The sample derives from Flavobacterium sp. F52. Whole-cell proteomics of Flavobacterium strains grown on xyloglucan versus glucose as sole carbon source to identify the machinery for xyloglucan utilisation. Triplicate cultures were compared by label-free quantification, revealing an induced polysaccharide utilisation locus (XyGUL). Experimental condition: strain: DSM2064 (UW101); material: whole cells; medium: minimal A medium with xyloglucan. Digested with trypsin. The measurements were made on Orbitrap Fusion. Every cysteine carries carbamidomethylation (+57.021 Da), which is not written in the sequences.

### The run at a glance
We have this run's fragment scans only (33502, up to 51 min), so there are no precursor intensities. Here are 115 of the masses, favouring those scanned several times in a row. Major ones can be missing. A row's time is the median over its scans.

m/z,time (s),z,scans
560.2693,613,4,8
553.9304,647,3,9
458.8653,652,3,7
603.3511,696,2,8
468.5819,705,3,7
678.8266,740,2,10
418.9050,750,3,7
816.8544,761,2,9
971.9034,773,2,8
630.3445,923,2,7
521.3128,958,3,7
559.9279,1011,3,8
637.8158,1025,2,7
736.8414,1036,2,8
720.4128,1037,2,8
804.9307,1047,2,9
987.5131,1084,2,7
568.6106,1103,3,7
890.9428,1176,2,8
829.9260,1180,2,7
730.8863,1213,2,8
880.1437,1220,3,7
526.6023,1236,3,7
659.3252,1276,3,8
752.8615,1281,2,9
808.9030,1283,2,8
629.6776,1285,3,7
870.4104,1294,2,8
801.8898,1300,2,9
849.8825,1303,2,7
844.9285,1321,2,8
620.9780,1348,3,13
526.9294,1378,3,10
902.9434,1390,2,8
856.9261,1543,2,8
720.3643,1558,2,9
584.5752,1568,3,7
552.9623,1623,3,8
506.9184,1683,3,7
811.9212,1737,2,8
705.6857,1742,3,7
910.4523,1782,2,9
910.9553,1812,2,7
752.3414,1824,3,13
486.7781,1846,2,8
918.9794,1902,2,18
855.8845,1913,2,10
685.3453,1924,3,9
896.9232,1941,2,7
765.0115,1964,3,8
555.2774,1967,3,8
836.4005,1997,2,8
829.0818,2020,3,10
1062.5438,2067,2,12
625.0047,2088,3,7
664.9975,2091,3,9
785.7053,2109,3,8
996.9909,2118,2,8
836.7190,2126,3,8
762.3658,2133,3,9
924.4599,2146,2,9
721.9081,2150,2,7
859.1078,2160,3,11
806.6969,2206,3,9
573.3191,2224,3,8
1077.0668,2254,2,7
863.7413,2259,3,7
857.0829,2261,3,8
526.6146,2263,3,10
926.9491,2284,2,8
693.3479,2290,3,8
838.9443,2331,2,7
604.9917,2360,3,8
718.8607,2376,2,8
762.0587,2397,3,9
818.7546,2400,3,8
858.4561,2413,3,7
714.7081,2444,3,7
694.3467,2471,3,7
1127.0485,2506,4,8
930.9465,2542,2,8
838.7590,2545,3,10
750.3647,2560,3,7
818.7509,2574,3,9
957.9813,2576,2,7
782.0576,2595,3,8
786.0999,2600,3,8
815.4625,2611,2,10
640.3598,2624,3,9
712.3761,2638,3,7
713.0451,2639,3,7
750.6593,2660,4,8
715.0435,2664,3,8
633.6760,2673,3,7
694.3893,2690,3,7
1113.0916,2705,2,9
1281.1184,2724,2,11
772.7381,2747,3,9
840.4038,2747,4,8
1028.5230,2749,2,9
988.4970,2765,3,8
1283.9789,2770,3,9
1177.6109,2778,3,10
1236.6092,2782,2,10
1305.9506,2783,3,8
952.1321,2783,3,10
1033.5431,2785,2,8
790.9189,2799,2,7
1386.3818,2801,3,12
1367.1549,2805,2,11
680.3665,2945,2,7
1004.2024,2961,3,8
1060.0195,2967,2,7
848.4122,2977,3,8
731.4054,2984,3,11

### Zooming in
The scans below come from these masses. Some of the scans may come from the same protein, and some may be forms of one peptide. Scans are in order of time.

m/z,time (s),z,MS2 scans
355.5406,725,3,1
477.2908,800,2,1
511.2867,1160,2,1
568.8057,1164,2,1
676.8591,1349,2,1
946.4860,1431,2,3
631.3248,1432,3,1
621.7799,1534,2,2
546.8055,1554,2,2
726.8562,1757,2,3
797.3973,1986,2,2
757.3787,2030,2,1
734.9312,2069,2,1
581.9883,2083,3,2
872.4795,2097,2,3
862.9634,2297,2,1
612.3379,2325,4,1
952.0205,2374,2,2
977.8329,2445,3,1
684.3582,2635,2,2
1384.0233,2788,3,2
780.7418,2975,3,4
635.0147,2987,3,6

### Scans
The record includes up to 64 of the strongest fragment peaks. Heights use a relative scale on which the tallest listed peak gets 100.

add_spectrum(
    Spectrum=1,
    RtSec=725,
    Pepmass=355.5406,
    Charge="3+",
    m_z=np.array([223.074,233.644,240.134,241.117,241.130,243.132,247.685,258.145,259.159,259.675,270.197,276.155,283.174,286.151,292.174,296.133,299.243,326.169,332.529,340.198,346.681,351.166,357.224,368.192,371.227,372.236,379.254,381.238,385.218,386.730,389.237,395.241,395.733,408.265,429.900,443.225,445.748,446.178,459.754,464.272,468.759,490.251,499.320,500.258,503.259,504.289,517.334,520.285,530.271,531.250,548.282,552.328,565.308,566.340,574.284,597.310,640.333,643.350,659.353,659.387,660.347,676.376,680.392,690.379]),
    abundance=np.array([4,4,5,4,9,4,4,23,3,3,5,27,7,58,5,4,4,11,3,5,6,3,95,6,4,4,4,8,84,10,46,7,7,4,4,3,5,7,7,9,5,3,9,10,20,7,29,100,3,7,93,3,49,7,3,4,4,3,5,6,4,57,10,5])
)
Identified fragments:
- 520.285: a4
- 357.224: a3
- 548.282: b4
- 385.218: b3
- 286.151: b2
- 676.376: b5
- 389.237: y3
- 517.334: y4
- 276.155: y2
- 258.145: y2-H2O
- 680.392: y5
- 499.320: y4-H2O
- 531.250: b4-NH3
- 459.754: b7++
- 368.192: b3-NH3
- 659.353: b5-NH3
- 445.748: y7-H2O++
- 371.227: y3-H2O
- 243.132: LE internal
- 530.271: b4-H2O
Ranked matches:
#1 REVYKLEK - confident

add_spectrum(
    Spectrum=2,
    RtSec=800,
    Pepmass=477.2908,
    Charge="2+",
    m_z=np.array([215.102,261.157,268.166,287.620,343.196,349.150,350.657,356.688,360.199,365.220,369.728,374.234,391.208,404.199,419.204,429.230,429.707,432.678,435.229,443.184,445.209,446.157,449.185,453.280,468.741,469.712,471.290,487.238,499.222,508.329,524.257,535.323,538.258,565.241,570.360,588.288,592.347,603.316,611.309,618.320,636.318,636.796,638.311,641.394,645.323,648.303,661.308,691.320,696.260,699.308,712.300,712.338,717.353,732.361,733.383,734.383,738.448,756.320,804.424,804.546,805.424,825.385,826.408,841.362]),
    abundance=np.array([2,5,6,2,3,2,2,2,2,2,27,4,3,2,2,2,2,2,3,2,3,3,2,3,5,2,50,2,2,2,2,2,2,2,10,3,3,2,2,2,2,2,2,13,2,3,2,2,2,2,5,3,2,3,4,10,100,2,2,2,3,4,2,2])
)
Identified fragments:
- 738.448: y8
- 471.290: y5
- 369.728: y8++
- 641.394: y7
- 570.360: y6
- 268.166: PAV internal
- 261.157: y3
- 374.234: y4
- 365.220: PAVP internal
- 535.323: PAVPIG internal
Ranked matches:
#1 SKPAVPIGGK - confident
Protein: Glucose-1-phosphate adenylyltransferase (NU08_2372, A0A444VZ66, Flavobacterium anhuiense)

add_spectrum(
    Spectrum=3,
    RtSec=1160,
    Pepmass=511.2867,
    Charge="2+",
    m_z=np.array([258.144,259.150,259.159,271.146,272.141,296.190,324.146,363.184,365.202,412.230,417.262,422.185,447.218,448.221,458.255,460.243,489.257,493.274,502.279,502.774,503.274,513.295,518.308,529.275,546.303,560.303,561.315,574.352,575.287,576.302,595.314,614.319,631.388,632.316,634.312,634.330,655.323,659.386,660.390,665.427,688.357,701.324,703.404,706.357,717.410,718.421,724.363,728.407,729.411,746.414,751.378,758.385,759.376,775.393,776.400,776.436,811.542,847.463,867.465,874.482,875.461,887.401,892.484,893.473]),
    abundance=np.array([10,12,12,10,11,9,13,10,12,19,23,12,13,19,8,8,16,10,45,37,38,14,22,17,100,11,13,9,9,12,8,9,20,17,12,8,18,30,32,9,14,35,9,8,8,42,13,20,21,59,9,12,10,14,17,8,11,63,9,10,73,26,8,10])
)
Identified fragments:
- 546.303: b4
- 875.461: b7
- 847.463: y7-H2O
- 746.414: b6
- 502.279: precursor-H2O++
- 718.421: a6
- 503.274: precursor-NH3++ iso1
- 502.774: precursor-NH3++
- 659.386: b5
- 417.262: b3
- 518.308: a4
- 631.388: a5
- 728.407: b6-H2O
- 529.275: b4-NH3
- 365.202: b6-NH3++
- 258.144: y2-H2O
- 363.184: y3
- 458.255: y4-H2O
Ranked matches:
#1 RFLELSEK - tentative
#2 RFIELSEK - tentative
Protein: 6-phosphogluconate dehydrogenase, decarboxylating (gndA, A0AAC9GK90, Flavobacterium anhuiense)

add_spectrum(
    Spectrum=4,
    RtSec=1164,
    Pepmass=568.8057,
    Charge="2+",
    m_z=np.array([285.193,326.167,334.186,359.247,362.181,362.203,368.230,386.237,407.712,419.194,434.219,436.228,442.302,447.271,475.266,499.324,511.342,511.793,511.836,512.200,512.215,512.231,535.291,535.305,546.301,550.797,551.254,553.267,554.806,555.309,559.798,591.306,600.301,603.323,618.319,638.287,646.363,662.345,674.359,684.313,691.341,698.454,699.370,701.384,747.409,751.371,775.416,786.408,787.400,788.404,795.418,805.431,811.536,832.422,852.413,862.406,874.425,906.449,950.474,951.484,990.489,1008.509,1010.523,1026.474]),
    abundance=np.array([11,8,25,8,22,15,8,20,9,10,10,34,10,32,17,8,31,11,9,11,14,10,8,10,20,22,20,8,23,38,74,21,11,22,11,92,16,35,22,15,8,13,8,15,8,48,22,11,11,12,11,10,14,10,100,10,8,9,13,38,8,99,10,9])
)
Identified fragments:
- 852.413: y7
- 1008.509: y9
- 638.287: y5
- 559.798: precursor-H2O++
- 751.371: y6
- 951.484: y8
- 436.228: y3
- 386.237: b4
- 551.254: y4
- 701.384: b7
- 285.193: b3
- 990.489: y9-H2O
- 368.230: b4-H2O
- 499.324: b5
Ranked matches:
#1 KGVTLSDNFR - leaning
#2 KGVTISDNFR - doubtful
Protein: Glucose-1-phosphate adenylyltransferase (NU08_2372, A0A444VZ66, Flavobacterium anhuiense)

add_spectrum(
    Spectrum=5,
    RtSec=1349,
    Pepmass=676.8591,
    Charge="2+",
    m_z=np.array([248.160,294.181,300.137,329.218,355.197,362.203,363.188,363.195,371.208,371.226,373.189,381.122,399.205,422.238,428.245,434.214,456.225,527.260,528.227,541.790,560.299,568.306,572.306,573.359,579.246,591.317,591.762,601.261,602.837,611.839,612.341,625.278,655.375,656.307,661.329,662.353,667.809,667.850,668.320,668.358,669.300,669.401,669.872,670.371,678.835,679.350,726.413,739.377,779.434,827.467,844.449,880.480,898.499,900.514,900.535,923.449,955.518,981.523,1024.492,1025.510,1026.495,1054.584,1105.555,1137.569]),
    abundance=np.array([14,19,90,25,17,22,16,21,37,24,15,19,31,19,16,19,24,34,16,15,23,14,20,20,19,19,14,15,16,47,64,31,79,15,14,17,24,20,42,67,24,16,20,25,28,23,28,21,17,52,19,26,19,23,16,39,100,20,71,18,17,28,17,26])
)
Identified fragments:
- 1024.492: y9
- 923.449: y8
- 625.278: y5
- 1137.569: y10
- 329.218: b3
- 560.299: y10-H2O++
- 667.850: precursor-H2O++
- 1105.555: b10
- 363.188: y3
- 248.160: y2
Ranked matches:
#1 SKLTGQIFDDTK - fairly confident
Apparently also in the isolation window: MPAVGATAPPVGSAK [z=2] - b3 300.137, y4 362.203, b4 399.205, b5 456.225, b6 527.260, y7 655.375, y8 726.413, y9 827.467, y10 898.499, y11 955.518, y12 1054.584

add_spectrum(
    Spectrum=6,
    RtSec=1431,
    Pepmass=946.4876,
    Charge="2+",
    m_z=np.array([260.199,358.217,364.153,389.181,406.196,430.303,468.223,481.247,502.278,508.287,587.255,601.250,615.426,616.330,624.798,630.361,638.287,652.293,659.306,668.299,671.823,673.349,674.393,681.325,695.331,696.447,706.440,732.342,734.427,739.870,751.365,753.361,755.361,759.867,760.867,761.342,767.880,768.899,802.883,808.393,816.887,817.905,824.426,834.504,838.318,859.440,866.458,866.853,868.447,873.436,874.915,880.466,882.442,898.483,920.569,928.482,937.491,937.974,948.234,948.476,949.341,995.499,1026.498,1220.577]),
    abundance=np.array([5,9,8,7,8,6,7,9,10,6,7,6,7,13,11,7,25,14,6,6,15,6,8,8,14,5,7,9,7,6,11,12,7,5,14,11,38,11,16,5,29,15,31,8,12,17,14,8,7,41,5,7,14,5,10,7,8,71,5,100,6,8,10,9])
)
Identified fragments:
- 937.974: precursor-NH3++
- 873.436: b16++
- 767.880: y14++
- 824.426: y15++
- 816.887: b15++
- 866.458: b8
- 753.361: b7
- 502.278: b5
- 358.217: b3
- 937.491: precursor-H2O++
- 995.499: b9
- 880.466: y8-NH3
- 430.303: y4
- 260.199: y2
- 808.393: b15-NH3++
Ranked matches:
#1 MIIGSNHIESHNEGLLK - confident

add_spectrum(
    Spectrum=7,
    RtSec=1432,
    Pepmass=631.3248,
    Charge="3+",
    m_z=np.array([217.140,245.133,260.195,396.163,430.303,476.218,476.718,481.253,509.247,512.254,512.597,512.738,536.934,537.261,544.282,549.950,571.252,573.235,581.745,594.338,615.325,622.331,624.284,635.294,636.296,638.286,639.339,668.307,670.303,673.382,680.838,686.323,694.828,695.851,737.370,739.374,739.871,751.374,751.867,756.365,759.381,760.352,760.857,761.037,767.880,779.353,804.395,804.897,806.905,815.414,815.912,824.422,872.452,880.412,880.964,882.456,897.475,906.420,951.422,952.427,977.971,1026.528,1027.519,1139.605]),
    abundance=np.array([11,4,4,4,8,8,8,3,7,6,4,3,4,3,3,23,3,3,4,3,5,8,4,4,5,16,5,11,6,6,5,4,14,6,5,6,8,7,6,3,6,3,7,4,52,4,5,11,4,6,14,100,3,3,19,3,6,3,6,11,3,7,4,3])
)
Same neutral mass as scan 6, in a different charge state and at about the same time. The peaks in common include that scan's y2, y4, y14++ and y15++.
Identified fragments:
- 824.422: y15++
- 767.880: y14++
- 549.950: y15+++
- 880.964: y16++
- 815.912: y15-NH3++
- 217.140: a2
- 739.871: y13++ iso1
- 430.303: y4
- 1026.528: y9
- 512.254: y14+++
- 815.414: y15-H2O++
- 673.382: y6
- 759.381: y14-NH3++
- 739.374: y13++
- 695.851: y12++
- 897.475: y8
- 245.133: b2
- 396.163: GSNH internal
- 260.195: y2
- 760.352: b14++
- 1139.605: y10
- 872.452: y16-NH3++
Ranked matches:
#1 MIIGSNHIESHNEGLLK - confident

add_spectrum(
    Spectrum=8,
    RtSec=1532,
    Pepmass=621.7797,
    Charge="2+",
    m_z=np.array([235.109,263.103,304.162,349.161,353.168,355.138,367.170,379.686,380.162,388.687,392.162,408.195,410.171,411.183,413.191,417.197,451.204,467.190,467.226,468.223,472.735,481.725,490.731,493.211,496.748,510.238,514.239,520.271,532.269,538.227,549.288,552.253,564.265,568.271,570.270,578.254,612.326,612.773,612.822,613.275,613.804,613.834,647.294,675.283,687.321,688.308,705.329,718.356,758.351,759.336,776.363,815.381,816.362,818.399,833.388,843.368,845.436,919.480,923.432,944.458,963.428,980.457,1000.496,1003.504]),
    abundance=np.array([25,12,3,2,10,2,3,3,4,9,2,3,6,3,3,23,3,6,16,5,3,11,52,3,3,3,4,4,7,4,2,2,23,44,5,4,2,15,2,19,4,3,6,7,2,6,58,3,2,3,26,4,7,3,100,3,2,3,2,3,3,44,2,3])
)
Identified fragments:
- 833.388: y7
- 705.329: y5
- 490.731: y8++
- 980.457: y8
- 568.271: y4
- 776.363: y6
- 235.109: a2
- 564.265: y9++
- 417.197: y7++
- 613.275: precursor-NH3++
- 467.226: y3
- 612.773: precursor-H2O++
- 263.103: b2
- 481.725: y8-H2O++
- 353.168: y5++
- 388.687: y6++
- 675.283: b6
- 816.362: y7-NH3
- 688.308: y5-NH3
- 410.171: b3
- 647.294: a6
- 467.190: b4
- 815.381: y7-H2O
- 538.227: b5
- 413.191: FGAH internal
- 408.195: y7-H2O++
- 367.170: GAHT internal
- 963.428: y8-NH3
- 304.162: y2
- 379.686: y6-H2O++
- 759.336: y6-NH3
- 392.162: b3-H2O
- 758.351: y6-H2O
- 687.321: y5-H2O
Ranked matches:
#1 DFFGAHTYER - confident
Protein: 6-phosphogluconate dehydrogenase, decarboxylating (gndA, A0AAC9GK90, Flavobacterium anhuiense)

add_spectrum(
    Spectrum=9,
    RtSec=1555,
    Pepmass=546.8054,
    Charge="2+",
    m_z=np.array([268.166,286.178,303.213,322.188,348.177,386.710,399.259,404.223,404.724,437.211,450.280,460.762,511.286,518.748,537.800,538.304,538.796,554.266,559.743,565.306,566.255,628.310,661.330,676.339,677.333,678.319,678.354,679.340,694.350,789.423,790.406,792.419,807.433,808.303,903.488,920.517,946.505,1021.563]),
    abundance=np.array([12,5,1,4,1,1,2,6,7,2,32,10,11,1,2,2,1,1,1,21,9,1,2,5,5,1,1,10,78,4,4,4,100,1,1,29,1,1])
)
Identified fragments:
- 807.433: y6
- 694.350: y5
- 450.280: y3
- 920.517: y7
- 565.306: y4
- 268.166: b3-H2O
- 511.286: y8++
- 460.762: y7++
- 404.223: y6++
- 676.339: y5-H2O
- 286.178: b3
- 789.423: y6-H2O
- 538.304: precursor-H2O++ iso1
- 537.800: precursor-H2O++
- 399.259: b4
- 903.488: y7-NH3
- 303.213: y2
- 946.505: b8
- 1021.563: y8
Ranked matches:
#1 ATILEDFRK - confident
Protein: 6-phosphogluconate dehydrogenase, decarboxylating (gndA, A0AAC9GK90, Flavobacterium anhuiense)

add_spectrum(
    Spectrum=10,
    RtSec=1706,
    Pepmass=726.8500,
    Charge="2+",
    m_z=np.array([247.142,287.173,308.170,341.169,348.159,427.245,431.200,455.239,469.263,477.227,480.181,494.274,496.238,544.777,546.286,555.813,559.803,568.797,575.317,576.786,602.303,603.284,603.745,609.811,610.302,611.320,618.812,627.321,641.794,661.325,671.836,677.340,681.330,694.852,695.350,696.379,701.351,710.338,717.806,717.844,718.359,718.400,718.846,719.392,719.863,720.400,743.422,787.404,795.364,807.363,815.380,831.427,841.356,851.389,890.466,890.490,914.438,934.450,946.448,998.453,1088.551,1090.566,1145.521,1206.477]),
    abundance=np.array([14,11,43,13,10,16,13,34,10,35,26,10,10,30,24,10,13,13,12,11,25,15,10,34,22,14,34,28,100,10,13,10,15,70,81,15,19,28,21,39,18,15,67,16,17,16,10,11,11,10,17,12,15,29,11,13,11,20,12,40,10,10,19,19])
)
Identified fragments:
- 641.794: y12++
- 695.350: precursor-CH4SO++ iso1
- 694.852: precursor-CH4SO++
- 308.170: b3
- 998.453: y10
- 717.844: precursor-H2O++
- 477.227: y5
- 455.239: b4
- 851.389: y9
- 602.303: b5
- 1145.521: y11
- 427.245: a4
Ranked matches:
#1 GIHFFGM[+15.9949]GISGGEK - fairly confident
Protein: 6-phosphogluconate dehydrogenase, decarboxylating (gndA, A0AAC9GK90, Flavobacterium anhuiense)

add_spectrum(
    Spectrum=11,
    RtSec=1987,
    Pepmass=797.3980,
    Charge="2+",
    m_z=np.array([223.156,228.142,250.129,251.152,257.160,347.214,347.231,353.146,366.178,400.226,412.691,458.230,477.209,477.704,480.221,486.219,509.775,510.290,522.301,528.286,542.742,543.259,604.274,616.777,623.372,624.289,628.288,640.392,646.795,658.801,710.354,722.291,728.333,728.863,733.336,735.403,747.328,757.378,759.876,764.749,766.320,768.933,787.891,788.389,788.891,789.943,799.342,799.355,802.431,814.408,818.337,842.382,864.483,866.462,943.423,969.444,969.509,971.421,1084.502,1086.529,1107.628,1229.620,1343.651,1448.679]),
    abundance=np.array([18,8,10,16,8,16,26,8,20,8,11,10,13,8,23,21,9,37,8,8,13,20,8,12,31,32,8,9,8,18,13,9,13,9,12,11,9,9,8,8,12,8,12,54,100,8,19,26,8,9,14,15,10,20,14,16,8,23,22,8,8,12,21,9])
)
Identified fragments:
- 788.891: precursor-NH3++
- 788.389: precursor-H2O++
- 510.290: y4
- 624.289: b10++
- 623.372: y5
- 347.231: y3
- 480.221: b4
- 971.421: b8
- 1084.502: b9
- 1343.651: y11
- 486.219: b8++
- 366.178: b3
- 866.462: y7
- 658.801: b11-H2O++
- 223.156: a2
- 251.152: b2
- 842.382: b7
- 943.423: a8
- 477.209: b8-H2O++
- 728.333: b6
- 412.691: b7-H2O++
- 735.403: y6-NH3
- 728.863: y12++
- 477.704: b8-NH3++
Ranked matches:
#1 HLDNFTNELYSIK - confident
Protein: Glucose-1-phosphate adenylyltransferase (NU08_2372, A0A444VZ66, Flavobacterium anhuiense)

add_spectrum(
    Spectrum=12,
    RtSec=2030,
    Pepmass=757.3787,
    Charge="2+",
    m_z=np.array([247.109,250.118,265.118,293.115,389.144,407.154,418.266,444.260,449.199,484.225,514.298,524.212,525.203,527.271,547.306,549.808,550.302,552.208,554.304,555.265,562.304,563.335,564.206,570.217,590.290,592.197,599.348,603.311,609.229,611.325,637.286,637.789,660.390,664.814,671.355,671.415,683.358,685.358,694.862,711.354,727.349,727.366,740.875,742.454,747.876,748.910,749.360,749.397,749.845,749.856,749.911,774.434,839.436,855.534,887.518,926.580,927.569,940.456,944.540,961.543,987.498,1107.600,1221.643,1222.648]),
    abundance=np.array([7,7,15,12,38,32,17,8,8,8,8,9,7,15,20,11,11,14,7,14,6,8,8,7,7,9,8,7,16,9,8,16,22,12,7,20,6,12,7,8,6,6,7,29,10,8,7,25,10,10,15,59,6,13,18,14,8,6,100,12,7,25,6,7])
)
Identified fragments:
- 944.540: y9
- 774.434: y7
- 389.144: b3-H2O
- 407.154: b3
- 1107.600: y10
- 660.390: y6
- 547.306: y5
- 887.518: y8
- 418.266: y4
- 609.229: b5-H2O
- 265.118: a2
- 552.208: b4-H2O
- 293.115: b2
- 611.325: y11++
- 444.260: y8++
- 1222.648: y11 iso1
- 570.217: b4
- 554.304: y10++
- 1221.643: y11
Ranked matches:
#1 EYNYGLNLETVAK - confident
Protein: 6-phosphogluconate dehydrogenase, decarboxylating (gndA, A0AAC9GK90, Flavobacterium anhuiense)

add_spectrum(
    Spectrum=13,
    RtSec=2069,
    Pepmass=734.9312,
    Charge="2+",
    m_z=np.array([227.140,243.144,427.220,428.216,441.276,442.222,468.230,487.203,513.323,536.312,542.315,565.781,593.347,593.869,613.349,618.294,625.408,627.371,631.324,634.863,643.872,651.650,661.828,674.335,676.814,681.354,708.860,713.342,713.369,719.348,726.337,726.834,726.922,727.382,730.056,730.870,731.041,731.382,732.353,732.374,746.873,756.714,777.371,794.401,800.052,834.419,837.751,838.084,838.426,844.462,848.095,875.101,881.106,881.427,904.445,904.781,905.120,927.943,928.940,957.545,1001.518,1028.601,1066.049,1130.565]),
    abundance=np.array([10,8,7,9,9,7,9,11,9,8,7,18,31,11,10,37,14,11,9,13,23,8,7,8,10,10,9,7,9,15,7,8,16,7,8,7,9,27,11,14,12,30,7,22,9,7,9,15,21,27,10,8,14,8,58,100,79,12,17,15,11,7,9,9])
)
Identified fragments:
- 618.294: y7
- 731.382: y8
- 844.462: y9
- 957.545: y10
- 625.408: b6
- 441.276: b4
- 713.369: y8-H2O
- 243.144: b2
- 1028.601: y11
Ranked matches:
#1 KNVVAIILGGGQGSR - fairly confident
Protein: Glucose-1-phosphate adenylyltransferase (NU08_2372, A0A444VZ66, Flavobacterium anhuiense)

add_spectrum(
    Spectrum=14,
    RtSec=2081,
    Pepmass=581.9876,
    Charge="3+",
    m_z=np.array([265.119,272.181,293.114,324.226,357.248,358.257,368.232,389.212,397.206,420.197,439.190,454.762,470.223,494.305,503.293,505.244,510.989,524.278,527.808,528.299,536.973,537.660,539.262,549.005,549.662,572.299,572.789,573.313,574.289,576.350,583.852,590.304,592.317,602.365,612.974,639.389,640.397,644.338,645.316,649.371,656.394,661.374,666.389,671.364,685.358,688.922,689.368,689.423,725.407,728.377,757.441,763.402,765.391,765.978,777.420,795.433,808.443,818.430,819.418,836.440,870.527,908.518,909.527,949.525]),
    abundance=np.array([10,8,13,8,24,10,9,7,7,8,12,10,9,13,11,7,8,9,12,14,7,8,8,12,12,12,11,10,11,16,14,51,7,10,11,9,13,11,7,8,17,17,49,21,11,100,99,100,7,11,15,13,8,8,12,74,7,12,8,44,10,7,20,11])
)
Identified fragments:
- 689.368: b7
- 795.433: y7
- 590.304: b6
- 666.389: y6
- 836.440: b8
- 357.248: y3
- 671.364: b7-H2O
- 661.374: a7
- 528.299: y9++
- 494.305: y4
- 572.299: b6-H2O
- 777.420: y7-H2O
- 818.430: b8-H2O
- 439.190: ETAH internal
- 685.358: b13-H2O++
- 949.525: b9
- 454.762: y8++
- 420.197: b4
- 819.418: b8-NH3
- 649.371: y6-NH3
- 808.443: a8
- 908.518: y8
- 389.212: y7-H2O++
Ranked matches:
#1 HPNAIGVFLETAHPIK - confident

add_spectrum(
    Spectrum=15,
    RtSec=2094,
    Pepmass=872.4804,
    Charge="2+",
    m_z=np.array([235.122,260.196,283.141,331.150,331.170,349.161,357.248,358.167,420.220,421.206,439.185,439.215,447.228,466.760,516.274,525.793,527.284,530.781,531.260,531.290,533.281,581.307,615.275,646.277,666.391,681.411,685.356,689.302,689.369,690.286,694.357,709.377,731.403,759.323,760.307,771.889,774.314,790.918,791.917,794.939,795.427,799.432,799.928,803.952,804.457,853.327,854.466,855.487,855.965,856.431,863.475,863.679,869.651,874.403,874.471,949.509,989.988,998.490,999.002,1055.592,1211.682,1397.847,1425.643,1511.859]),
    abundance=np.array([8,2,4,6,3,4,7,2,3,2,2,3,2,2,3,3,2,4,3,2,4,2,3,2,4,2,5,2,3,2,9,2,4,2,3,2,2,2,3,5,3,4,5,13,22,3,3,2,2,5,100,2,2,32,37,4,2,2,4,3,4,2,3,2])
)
Same neutral mass as scan 14, in a different charge state and at about the same time. Shared peaks include that scan's b7, b9, y3, y6 and y7.
Identified fragments:
- 863.475: precursor-H2O++
- 804.457: y15++ iso1
- 803.952: y15++
- 694.357: b13++
- 235.122: b2
- 357.248: y3
- 331.150: b3-H2O
- 799.928: b15++ iso1
- 794.939: y15-H2O++
- 685.356: b13-H2O++
- 349.161: b3
- 533.281: b5
- 283.141: PNA internal
- 530.781: b10-H2O++
- 949.509: b9
- 666.391: y6
- 799.432: b15++
- 1211.682: y11
- 1055.592: y9
- 795.427: y7
- 689.369: b7
- 790.918: b15-NH3++
- 466.760: b9-NH3++
- 581.307: b11-H2O++
- 260.196: y2
Ranked matches:
#1 HPNAIGVFLETAHPIK - confident

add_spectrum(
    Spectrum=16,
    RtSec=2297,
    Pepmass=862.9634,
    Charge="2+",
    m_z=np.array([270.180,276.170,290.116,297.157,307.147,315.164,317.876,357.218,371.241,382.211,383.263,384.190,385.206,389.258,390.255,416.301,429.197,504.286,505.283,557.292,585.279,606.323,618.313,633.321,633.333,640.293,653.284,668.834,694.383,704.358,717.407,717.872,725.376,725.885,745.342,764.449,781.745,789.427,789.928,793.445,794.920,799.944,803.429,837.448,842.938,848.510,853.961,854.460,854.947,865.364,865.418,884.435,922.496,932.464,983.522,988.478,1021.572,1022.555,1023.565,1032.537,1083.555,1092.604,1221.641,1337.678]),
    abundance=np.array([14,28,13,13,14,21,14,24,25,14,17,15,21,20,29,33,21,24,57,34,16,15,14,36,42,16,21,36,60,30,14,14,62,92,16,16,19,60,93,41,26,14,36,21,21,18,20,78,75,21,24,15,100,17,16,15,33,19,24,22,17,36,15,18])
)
Identified fragments:
- 922.496: y7
- 789.928: y13++ iso1
- 854.460: precursor-NH3++
- 725.376: y12++
- 694.383: y5
- 789.427: y13++
- 793.445: y6
- 668.834: y11++
- 803.429: b7
- 633.321: b5
- 1092.604: y9
- 1021.572: y8
- 416.301: y3
- 704.358: b6
- 276.170: b2
- 371.241: b3-H2O
- 504.286: b4
- 429.197: LDEA internal
- 389.258: b3
- 853.961: precursor-H2O++
- 932.464: b8
- 1221.641: y10
Ranked matches:
#1 FKLDEAVEVYDKLR - confident

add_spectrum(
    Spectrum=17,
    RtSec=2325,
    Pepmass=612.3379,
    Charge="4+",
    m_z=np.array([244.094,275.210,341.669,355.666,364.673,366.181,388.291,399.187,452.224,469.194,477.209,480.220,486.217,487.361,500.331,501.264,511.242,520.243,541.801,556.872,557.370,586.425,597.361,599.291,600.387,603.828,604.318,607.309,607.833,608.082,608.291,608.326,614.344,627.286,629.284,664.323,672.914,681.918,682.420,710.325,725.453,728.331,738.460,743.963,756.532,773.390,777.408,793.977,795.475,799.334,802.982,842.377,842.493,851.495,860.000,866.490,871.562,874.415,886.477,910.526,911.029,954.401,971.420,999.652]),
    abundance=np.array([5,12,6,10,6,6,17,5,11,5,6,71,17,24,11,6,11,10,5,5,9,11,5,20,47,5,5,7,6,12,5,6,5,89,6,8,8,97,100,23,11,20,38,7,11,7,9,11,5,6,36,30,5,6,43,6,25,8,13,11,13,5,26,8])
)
Against scan 11, this peptide measures about 852.54 Da heavier. Shared peaks include that scan's b3, b4, b6, b7, b8 and b8++.
Identified fragments:
- 682.420: y12++ iso1
- 681.918: y12++
- 627.286: b5
- 480.220: b4
- 600.387: y11++
- 860.000: y15++
- 738.460: y13++
- 802.982: y14++
- 842.377: b7
- 971.420: b8
- 871.562: y8
- 487.361: y4
- 710.325: b6-H2O
- 728.331: b6
- 599.291: a5
- 388.291: y3
- 486.217: b8++
- 911.029: y16++ iso1
- 275.210: y2
- 608.082: precursor-NH3++++
- 452.224: a4
- 586.425: y5
- 793.977: y14-H2O++
- 910.526: y16++
- 500.331: y9++
- 756.532: y7
- 520.243: NELY internal
- 355.666: b6-H2O++
- 999.652: y9
- 672.914: y12-H2O++
- 874.415: b15++
- 607.833: precursor-H2O++++
- 851.495: y15-NH3++
- 364.673: b6++
- 477.209: b8-H2O++
- 366.181: b3
- 954.401: b8-NH3
- 244.094: NE internal
- 556.872: y10++
Ranked matches:
#1 HLDNFTNELYSIKDGIVVIKK - confident
Protein: Glucose-1-phosphate adenylyltransferase (NU08_2372, A0A444VZ66, Flavobacterium anhuiense)

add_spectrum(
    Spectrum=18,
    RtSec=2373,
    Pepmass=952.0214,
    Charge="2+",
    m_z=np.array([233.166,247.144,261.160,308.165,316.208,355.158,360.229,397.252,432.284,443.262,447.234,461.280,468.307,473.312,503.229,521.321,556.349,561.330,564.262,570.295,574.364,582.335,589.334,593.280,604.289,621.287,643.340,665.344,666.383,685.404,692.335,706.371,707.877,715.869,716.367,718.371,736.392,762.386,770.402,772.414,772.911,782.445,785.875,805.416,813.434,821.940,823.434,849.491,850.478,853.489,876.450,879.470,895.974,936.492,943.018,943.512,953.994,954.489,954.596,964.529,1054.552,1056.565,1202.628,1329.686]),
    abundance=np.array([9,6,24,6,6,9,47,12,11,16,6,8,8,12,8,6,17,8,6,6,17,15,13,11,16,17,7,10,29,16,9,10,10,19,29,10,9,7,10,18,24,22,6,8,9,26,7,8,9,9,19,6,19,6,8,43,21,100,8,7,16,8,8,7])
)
Identified fragments:
- 360.229: b3
- 943.512: precursor-NH3++
- 716.367: y13++ iso1
- 821.940: y15++
- 261.160: b2
- 772.911: y14++ iso1
- 782.445: y7
- 715.869: y13++
- 772.414: y14++
- 574.364: b5
- 556.349: b5-H2O
- 685.404: b6-NH3
- 1054.552: y10
- 582.335: y5
- 473.312: b4
- 397.252: y3
- 665.344: y12++
- 233.166: a2
- 813.434: b15-H2O++
- 853.489: y8
- 943.018: precursor-H2O++
- 849.491: b7
- 1329.686: y12
Ranked matches:
#1 IFVLTQFNSASLNAHIK - confident
Protein: Glucose-1-phosphate adenylyltransferase (NU08_2372, A0A444VZ66, Flavobacterium anhuiense)

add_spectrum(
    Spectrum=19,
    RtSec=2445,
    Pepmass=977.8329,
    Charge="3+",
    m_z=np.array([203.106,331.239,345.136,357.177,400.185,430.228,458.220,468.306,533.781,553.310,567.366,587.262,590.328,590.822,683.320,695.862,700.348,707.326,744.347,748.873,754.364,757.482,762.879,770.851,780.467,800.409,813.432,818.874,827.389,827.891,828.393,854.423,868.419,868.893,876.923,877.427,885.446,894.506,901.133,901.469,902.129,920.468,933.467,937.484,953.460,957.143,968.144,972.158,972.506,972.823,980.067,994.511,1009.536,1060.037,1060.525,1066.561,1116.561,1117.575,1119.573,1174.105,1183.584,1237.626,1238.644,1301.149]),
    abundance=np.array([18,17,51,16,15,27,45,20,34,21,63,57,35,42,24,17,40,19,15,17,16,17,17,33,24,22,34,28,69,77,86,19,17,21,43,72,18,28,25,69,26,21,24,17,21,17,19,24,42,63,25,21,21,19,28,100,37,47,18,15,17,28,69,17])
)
Identified fragments:
- 1066.561: y10
- 828.393: b14++ iso2
- 827.891: b14++ iso1
- 877.427: b15++ iso1
- 827.389: b14++
- 901.469: y24+++ iso1
- 567.366: y5
- 587.262: b5
- 345.136: b3
- 458.220: b4
- 876.923: b15++
- 700.348: b6
- 1116.561: y20++
- 590.328: y11++
- 533.781: y10++
- 813.432: b7
- 1237.626: y22++
- 894.506: y8
- 818.874: b14-NH3++
- 430.228: a4
- 901.133: y24+++
- 683.320: b6-NH3
- 933.467: b16++
- 780.467: y7
- 972.158: precursor-NH3+++
- 1009.536: y9
- 994.511: y18++
- 953.460: b17-NH3++
- 1060.037: y19++
- 203.106: a2
- 868.419: b15-NH3++
- 1301.149: b23++
- 695.862: y13-NH3++
- 937.484: y17++
- 331.239: y3
- 762.879: b13++
- 357.177: ENI internal
- 754.364: b13-NH3++
Ranked matches:
#1 TENIEILMNHDTLEVLGDNNVVHAIK - confident

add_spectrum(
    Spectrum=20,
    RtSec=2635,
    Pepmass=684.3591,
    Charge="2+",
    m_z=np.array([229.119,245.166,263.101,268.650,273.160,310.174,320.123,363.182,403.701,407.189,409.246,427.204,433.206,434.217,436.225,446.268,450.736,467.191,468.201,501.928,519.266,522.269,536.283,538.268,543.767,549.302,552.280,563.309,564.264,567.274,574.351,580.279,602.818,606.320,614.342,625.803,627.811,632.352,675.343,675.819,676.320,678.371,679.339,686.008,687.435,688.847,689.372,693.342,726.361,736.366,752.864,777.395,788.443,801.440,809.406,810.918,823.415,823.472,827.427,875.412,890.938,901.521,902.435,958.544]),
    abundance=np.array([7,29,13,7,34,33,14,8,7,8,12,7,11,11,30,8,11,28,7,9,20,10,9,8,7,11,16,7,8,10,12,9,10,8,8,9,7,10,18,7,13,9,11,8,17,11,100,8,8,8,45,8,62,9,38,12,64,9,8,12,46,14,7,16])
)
Identified fragments:
- 689.372: y7
- 788.443: y8
- 467.191: b4
- 519.266: y5
- 675.343: precursor-H2O++
- 552.280: a5
- 958.544: y10
- 901.521: y9
- 320.123: DFG internal
- 263.101: b2
- 679.339: b6
- 433.206: DFGI internal
- 632.352: y6
- 580.279: b5
- 363.182: y3
- 736.366: b7
Ranked matches:
#1 FDFGIVGLGVMGR - confident
Protein: 6-phosphogluconate dehydrogenase, decarboxylating (gndA, A0AAC9GK90, Flavobacterium anhuiense)

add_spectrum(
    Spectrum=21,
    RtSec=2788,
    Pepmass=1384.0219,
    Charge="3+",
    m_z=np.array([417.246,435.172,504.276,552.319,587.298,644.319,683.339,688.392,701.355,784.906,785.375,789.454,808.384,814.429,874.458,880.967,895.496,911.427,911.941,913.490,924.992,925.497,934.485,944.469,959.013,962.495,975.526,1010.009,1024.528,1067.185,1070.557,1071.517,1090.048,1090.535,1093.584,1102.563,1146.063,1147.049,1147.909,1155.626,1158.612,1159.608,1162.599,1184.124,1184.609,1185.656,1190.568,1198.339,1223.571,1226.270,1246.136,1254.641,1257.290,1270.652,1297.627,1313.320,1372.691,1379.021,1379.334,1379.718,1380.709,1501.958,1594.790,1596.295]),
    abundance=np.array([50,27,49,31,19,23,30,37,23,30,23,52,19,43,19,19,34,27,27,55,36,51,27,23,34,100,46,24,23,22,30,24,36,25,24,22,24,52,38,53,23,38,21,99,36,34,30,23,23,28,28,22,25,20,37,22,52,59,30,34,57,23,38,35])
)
Identified fragments: none made
Ranked matches: no peptide assigned

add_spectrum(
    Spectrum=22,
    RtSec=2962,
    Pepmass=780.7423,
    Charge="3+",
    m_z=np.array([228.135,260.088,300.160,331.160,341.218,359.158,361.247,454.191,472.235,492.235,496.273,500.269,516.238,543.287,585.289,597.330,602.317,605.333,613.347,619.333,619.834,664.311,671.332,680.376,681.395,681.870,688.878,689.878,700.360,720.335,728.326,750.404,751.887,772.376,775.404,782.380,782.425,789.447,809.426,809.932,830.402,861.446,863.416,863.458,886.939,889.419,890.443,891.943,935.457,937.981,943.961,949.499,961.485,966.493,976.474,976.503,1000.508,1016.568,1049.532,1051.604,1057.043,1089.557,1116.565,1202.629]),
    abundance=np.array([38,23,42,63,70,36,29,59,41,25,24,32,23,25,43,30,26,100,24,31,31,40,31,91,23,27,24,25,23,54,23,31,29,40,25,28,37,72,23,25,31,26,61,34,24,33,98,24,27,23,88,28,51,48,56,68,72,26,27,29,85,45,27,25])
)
Identified fragments:
- 890.443: y8
- 943.961: y18++
- 1057.043: y20++
- 1000.508: y19++
- 341.218: b3
- 720.335: y6
- 961.485: y9
- 472.235: y9-H2O++
- 228.135: b2
- 619.834: b11++ iso1
- 619.333: b11++
- 830.402: y16++
- 935.457: y18-NH3++
- 681.870: b13-NH3++
- 492.235: y4
- 543.287: y11-H2O++
- 886.939: y17++
Ranked matches:
#1 NLLLNIASHNFAAAGLDLDTEK - fairly confident
Protein: 6-phosphogluconate dehydrogenase, decarboxylating (gndA, A0AAC9GK90, Flavobacterium anhuiense)

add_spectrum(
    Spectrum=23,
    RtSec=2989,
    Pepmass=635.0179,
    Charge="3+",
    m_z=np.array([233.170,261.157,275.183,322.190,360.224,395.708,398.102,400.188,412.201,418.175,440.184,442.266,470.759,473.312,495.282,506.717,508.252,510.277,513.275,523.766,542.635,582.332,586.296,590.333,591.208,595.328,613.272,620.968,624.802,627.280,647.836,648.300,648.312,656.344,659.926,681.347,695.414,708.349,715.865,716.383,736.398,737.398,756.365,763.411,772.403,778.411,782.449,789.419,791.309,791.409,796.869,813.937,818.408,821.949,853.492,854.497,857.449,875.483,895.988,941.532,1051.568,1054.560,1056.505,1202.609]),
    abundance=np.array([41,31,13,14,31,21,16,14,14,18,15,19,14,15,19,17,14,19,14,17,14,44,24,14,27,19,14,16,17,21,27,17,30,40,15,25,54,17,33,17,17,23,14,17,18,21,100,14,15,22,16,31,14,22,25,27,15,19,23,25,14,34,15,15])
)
The same neutral mass as scan 18, in a different charge state, but 10 min later. Recurring here: scan 18's b4, y5, y7, y8, y10, y13++, y14++ and y15++.
Identified fragments:
- 782.449: y7
- 695.414: y6
- 582.332: y5
- 656.344: y12-H2O++
- 1054.560: y10
- 715.865: y13++
- 261.157: b2
- 360.224: b3
- 854.497: y8 iso1
- 853.492: y8
- 821.949: y15++
- 442.266: VLTQ internal
- 772.403: y14++
- 763.411: y14-H2O++
- 473.312: b4
- 470.759: y9++
Ranked matches:
#1 IFVLTQFNSASLNAHIK - confident
Protein: Glucose-1-phosphate adenylyltransferase (NU08_2372, A0A444VZ66, Flavobacterium anhuiense)

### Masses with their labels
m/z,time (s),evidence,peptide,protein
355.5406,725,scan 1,REVYKLEK,-
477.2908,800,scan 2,SKPAVPIGGK,Glucose-1-phosphate adenylyltransferase (A0A444VZ66)
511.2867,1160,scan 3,RFLELSEK (I or L uncertain),gndA
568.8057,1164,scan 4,KGVTLSDNFR (I or L uncertain),Glucose-1-phosphate adenylyltransferase (A0A444VZ66)
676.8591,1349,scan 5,SKLTGQIFDDTK,-
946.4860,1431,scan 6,MIIGSNHIESHNEGLLK,-
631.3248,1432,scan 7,MIIGSNHIESHNEGLLK,-
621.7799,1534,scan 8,DFFGAHTYER,gndA
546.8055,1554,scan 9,ATILEDFRK,gndA
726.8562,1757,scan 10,GIHFFGM[+15.9949]GISGGEK,gndA
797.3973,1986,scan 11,HLDNFTNELYSIK,Glucose-1-phosphate adenylyltransferase (A0A444VZ66)
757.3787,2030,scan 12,EYNYGLNLETVAK,gndA
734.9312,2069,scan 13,KNVVAIILGGGQGSR,Glucose-1-phosphate adenylyltransferase (A0A444VZ66)
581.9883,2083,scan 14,HPNAIGVFLETAHPIK,-
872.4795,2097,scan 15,HPNAIGVFLETAHPIK,-
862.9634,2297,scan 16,FKLDEAVEVYDKLR,-
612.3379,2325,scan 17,HLDNFTNELYSIKDGIVVIKK,Glucose-1-phosphate adenylyltransferase (A0A444VZ66)
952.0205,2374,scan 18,IFVLTQFNSASLNAHIK,Glucose-1-phosphate adenylyltransferase (A0A444VZ66)
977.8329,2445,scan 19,TENIEILMNHDTLEVLGDNNVVHAIK,-
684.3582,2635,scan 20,FDFGIVGLGVMGR,gndA
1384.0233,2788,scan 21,unassigned,-
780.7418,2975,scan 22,NLLLNIASHNFAAAGLDLDTEK,gndA
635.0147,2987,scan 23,IFVLTQFNSASLNAHIK,Glucose-1-phosphate adenylyltransferase (A0A444VZ66)

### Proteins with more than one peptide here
- Scans 2, 4, 11, 13, 17, 18 and 23: 6 peptides of Glucose-1-phosphate adenylyltransferase (NU08_2372, A0A444VZ66, Flavobacterium anhuiense). These scans cover residues 6-20, 29-38, 57-73 and 395-424 of its 426 residues.
- Scans 3, 8, 9, 10, 12, 20 and 22: 7 peptides of 6-phosphogluconate dehydrogenase, decarboxylating (gndA, A0AAC9GK90, Flavobacterium anhuiense). These scans cover residues 4-38, 112-133, 347-359, 369-377 and 447-456 of its 469 residues.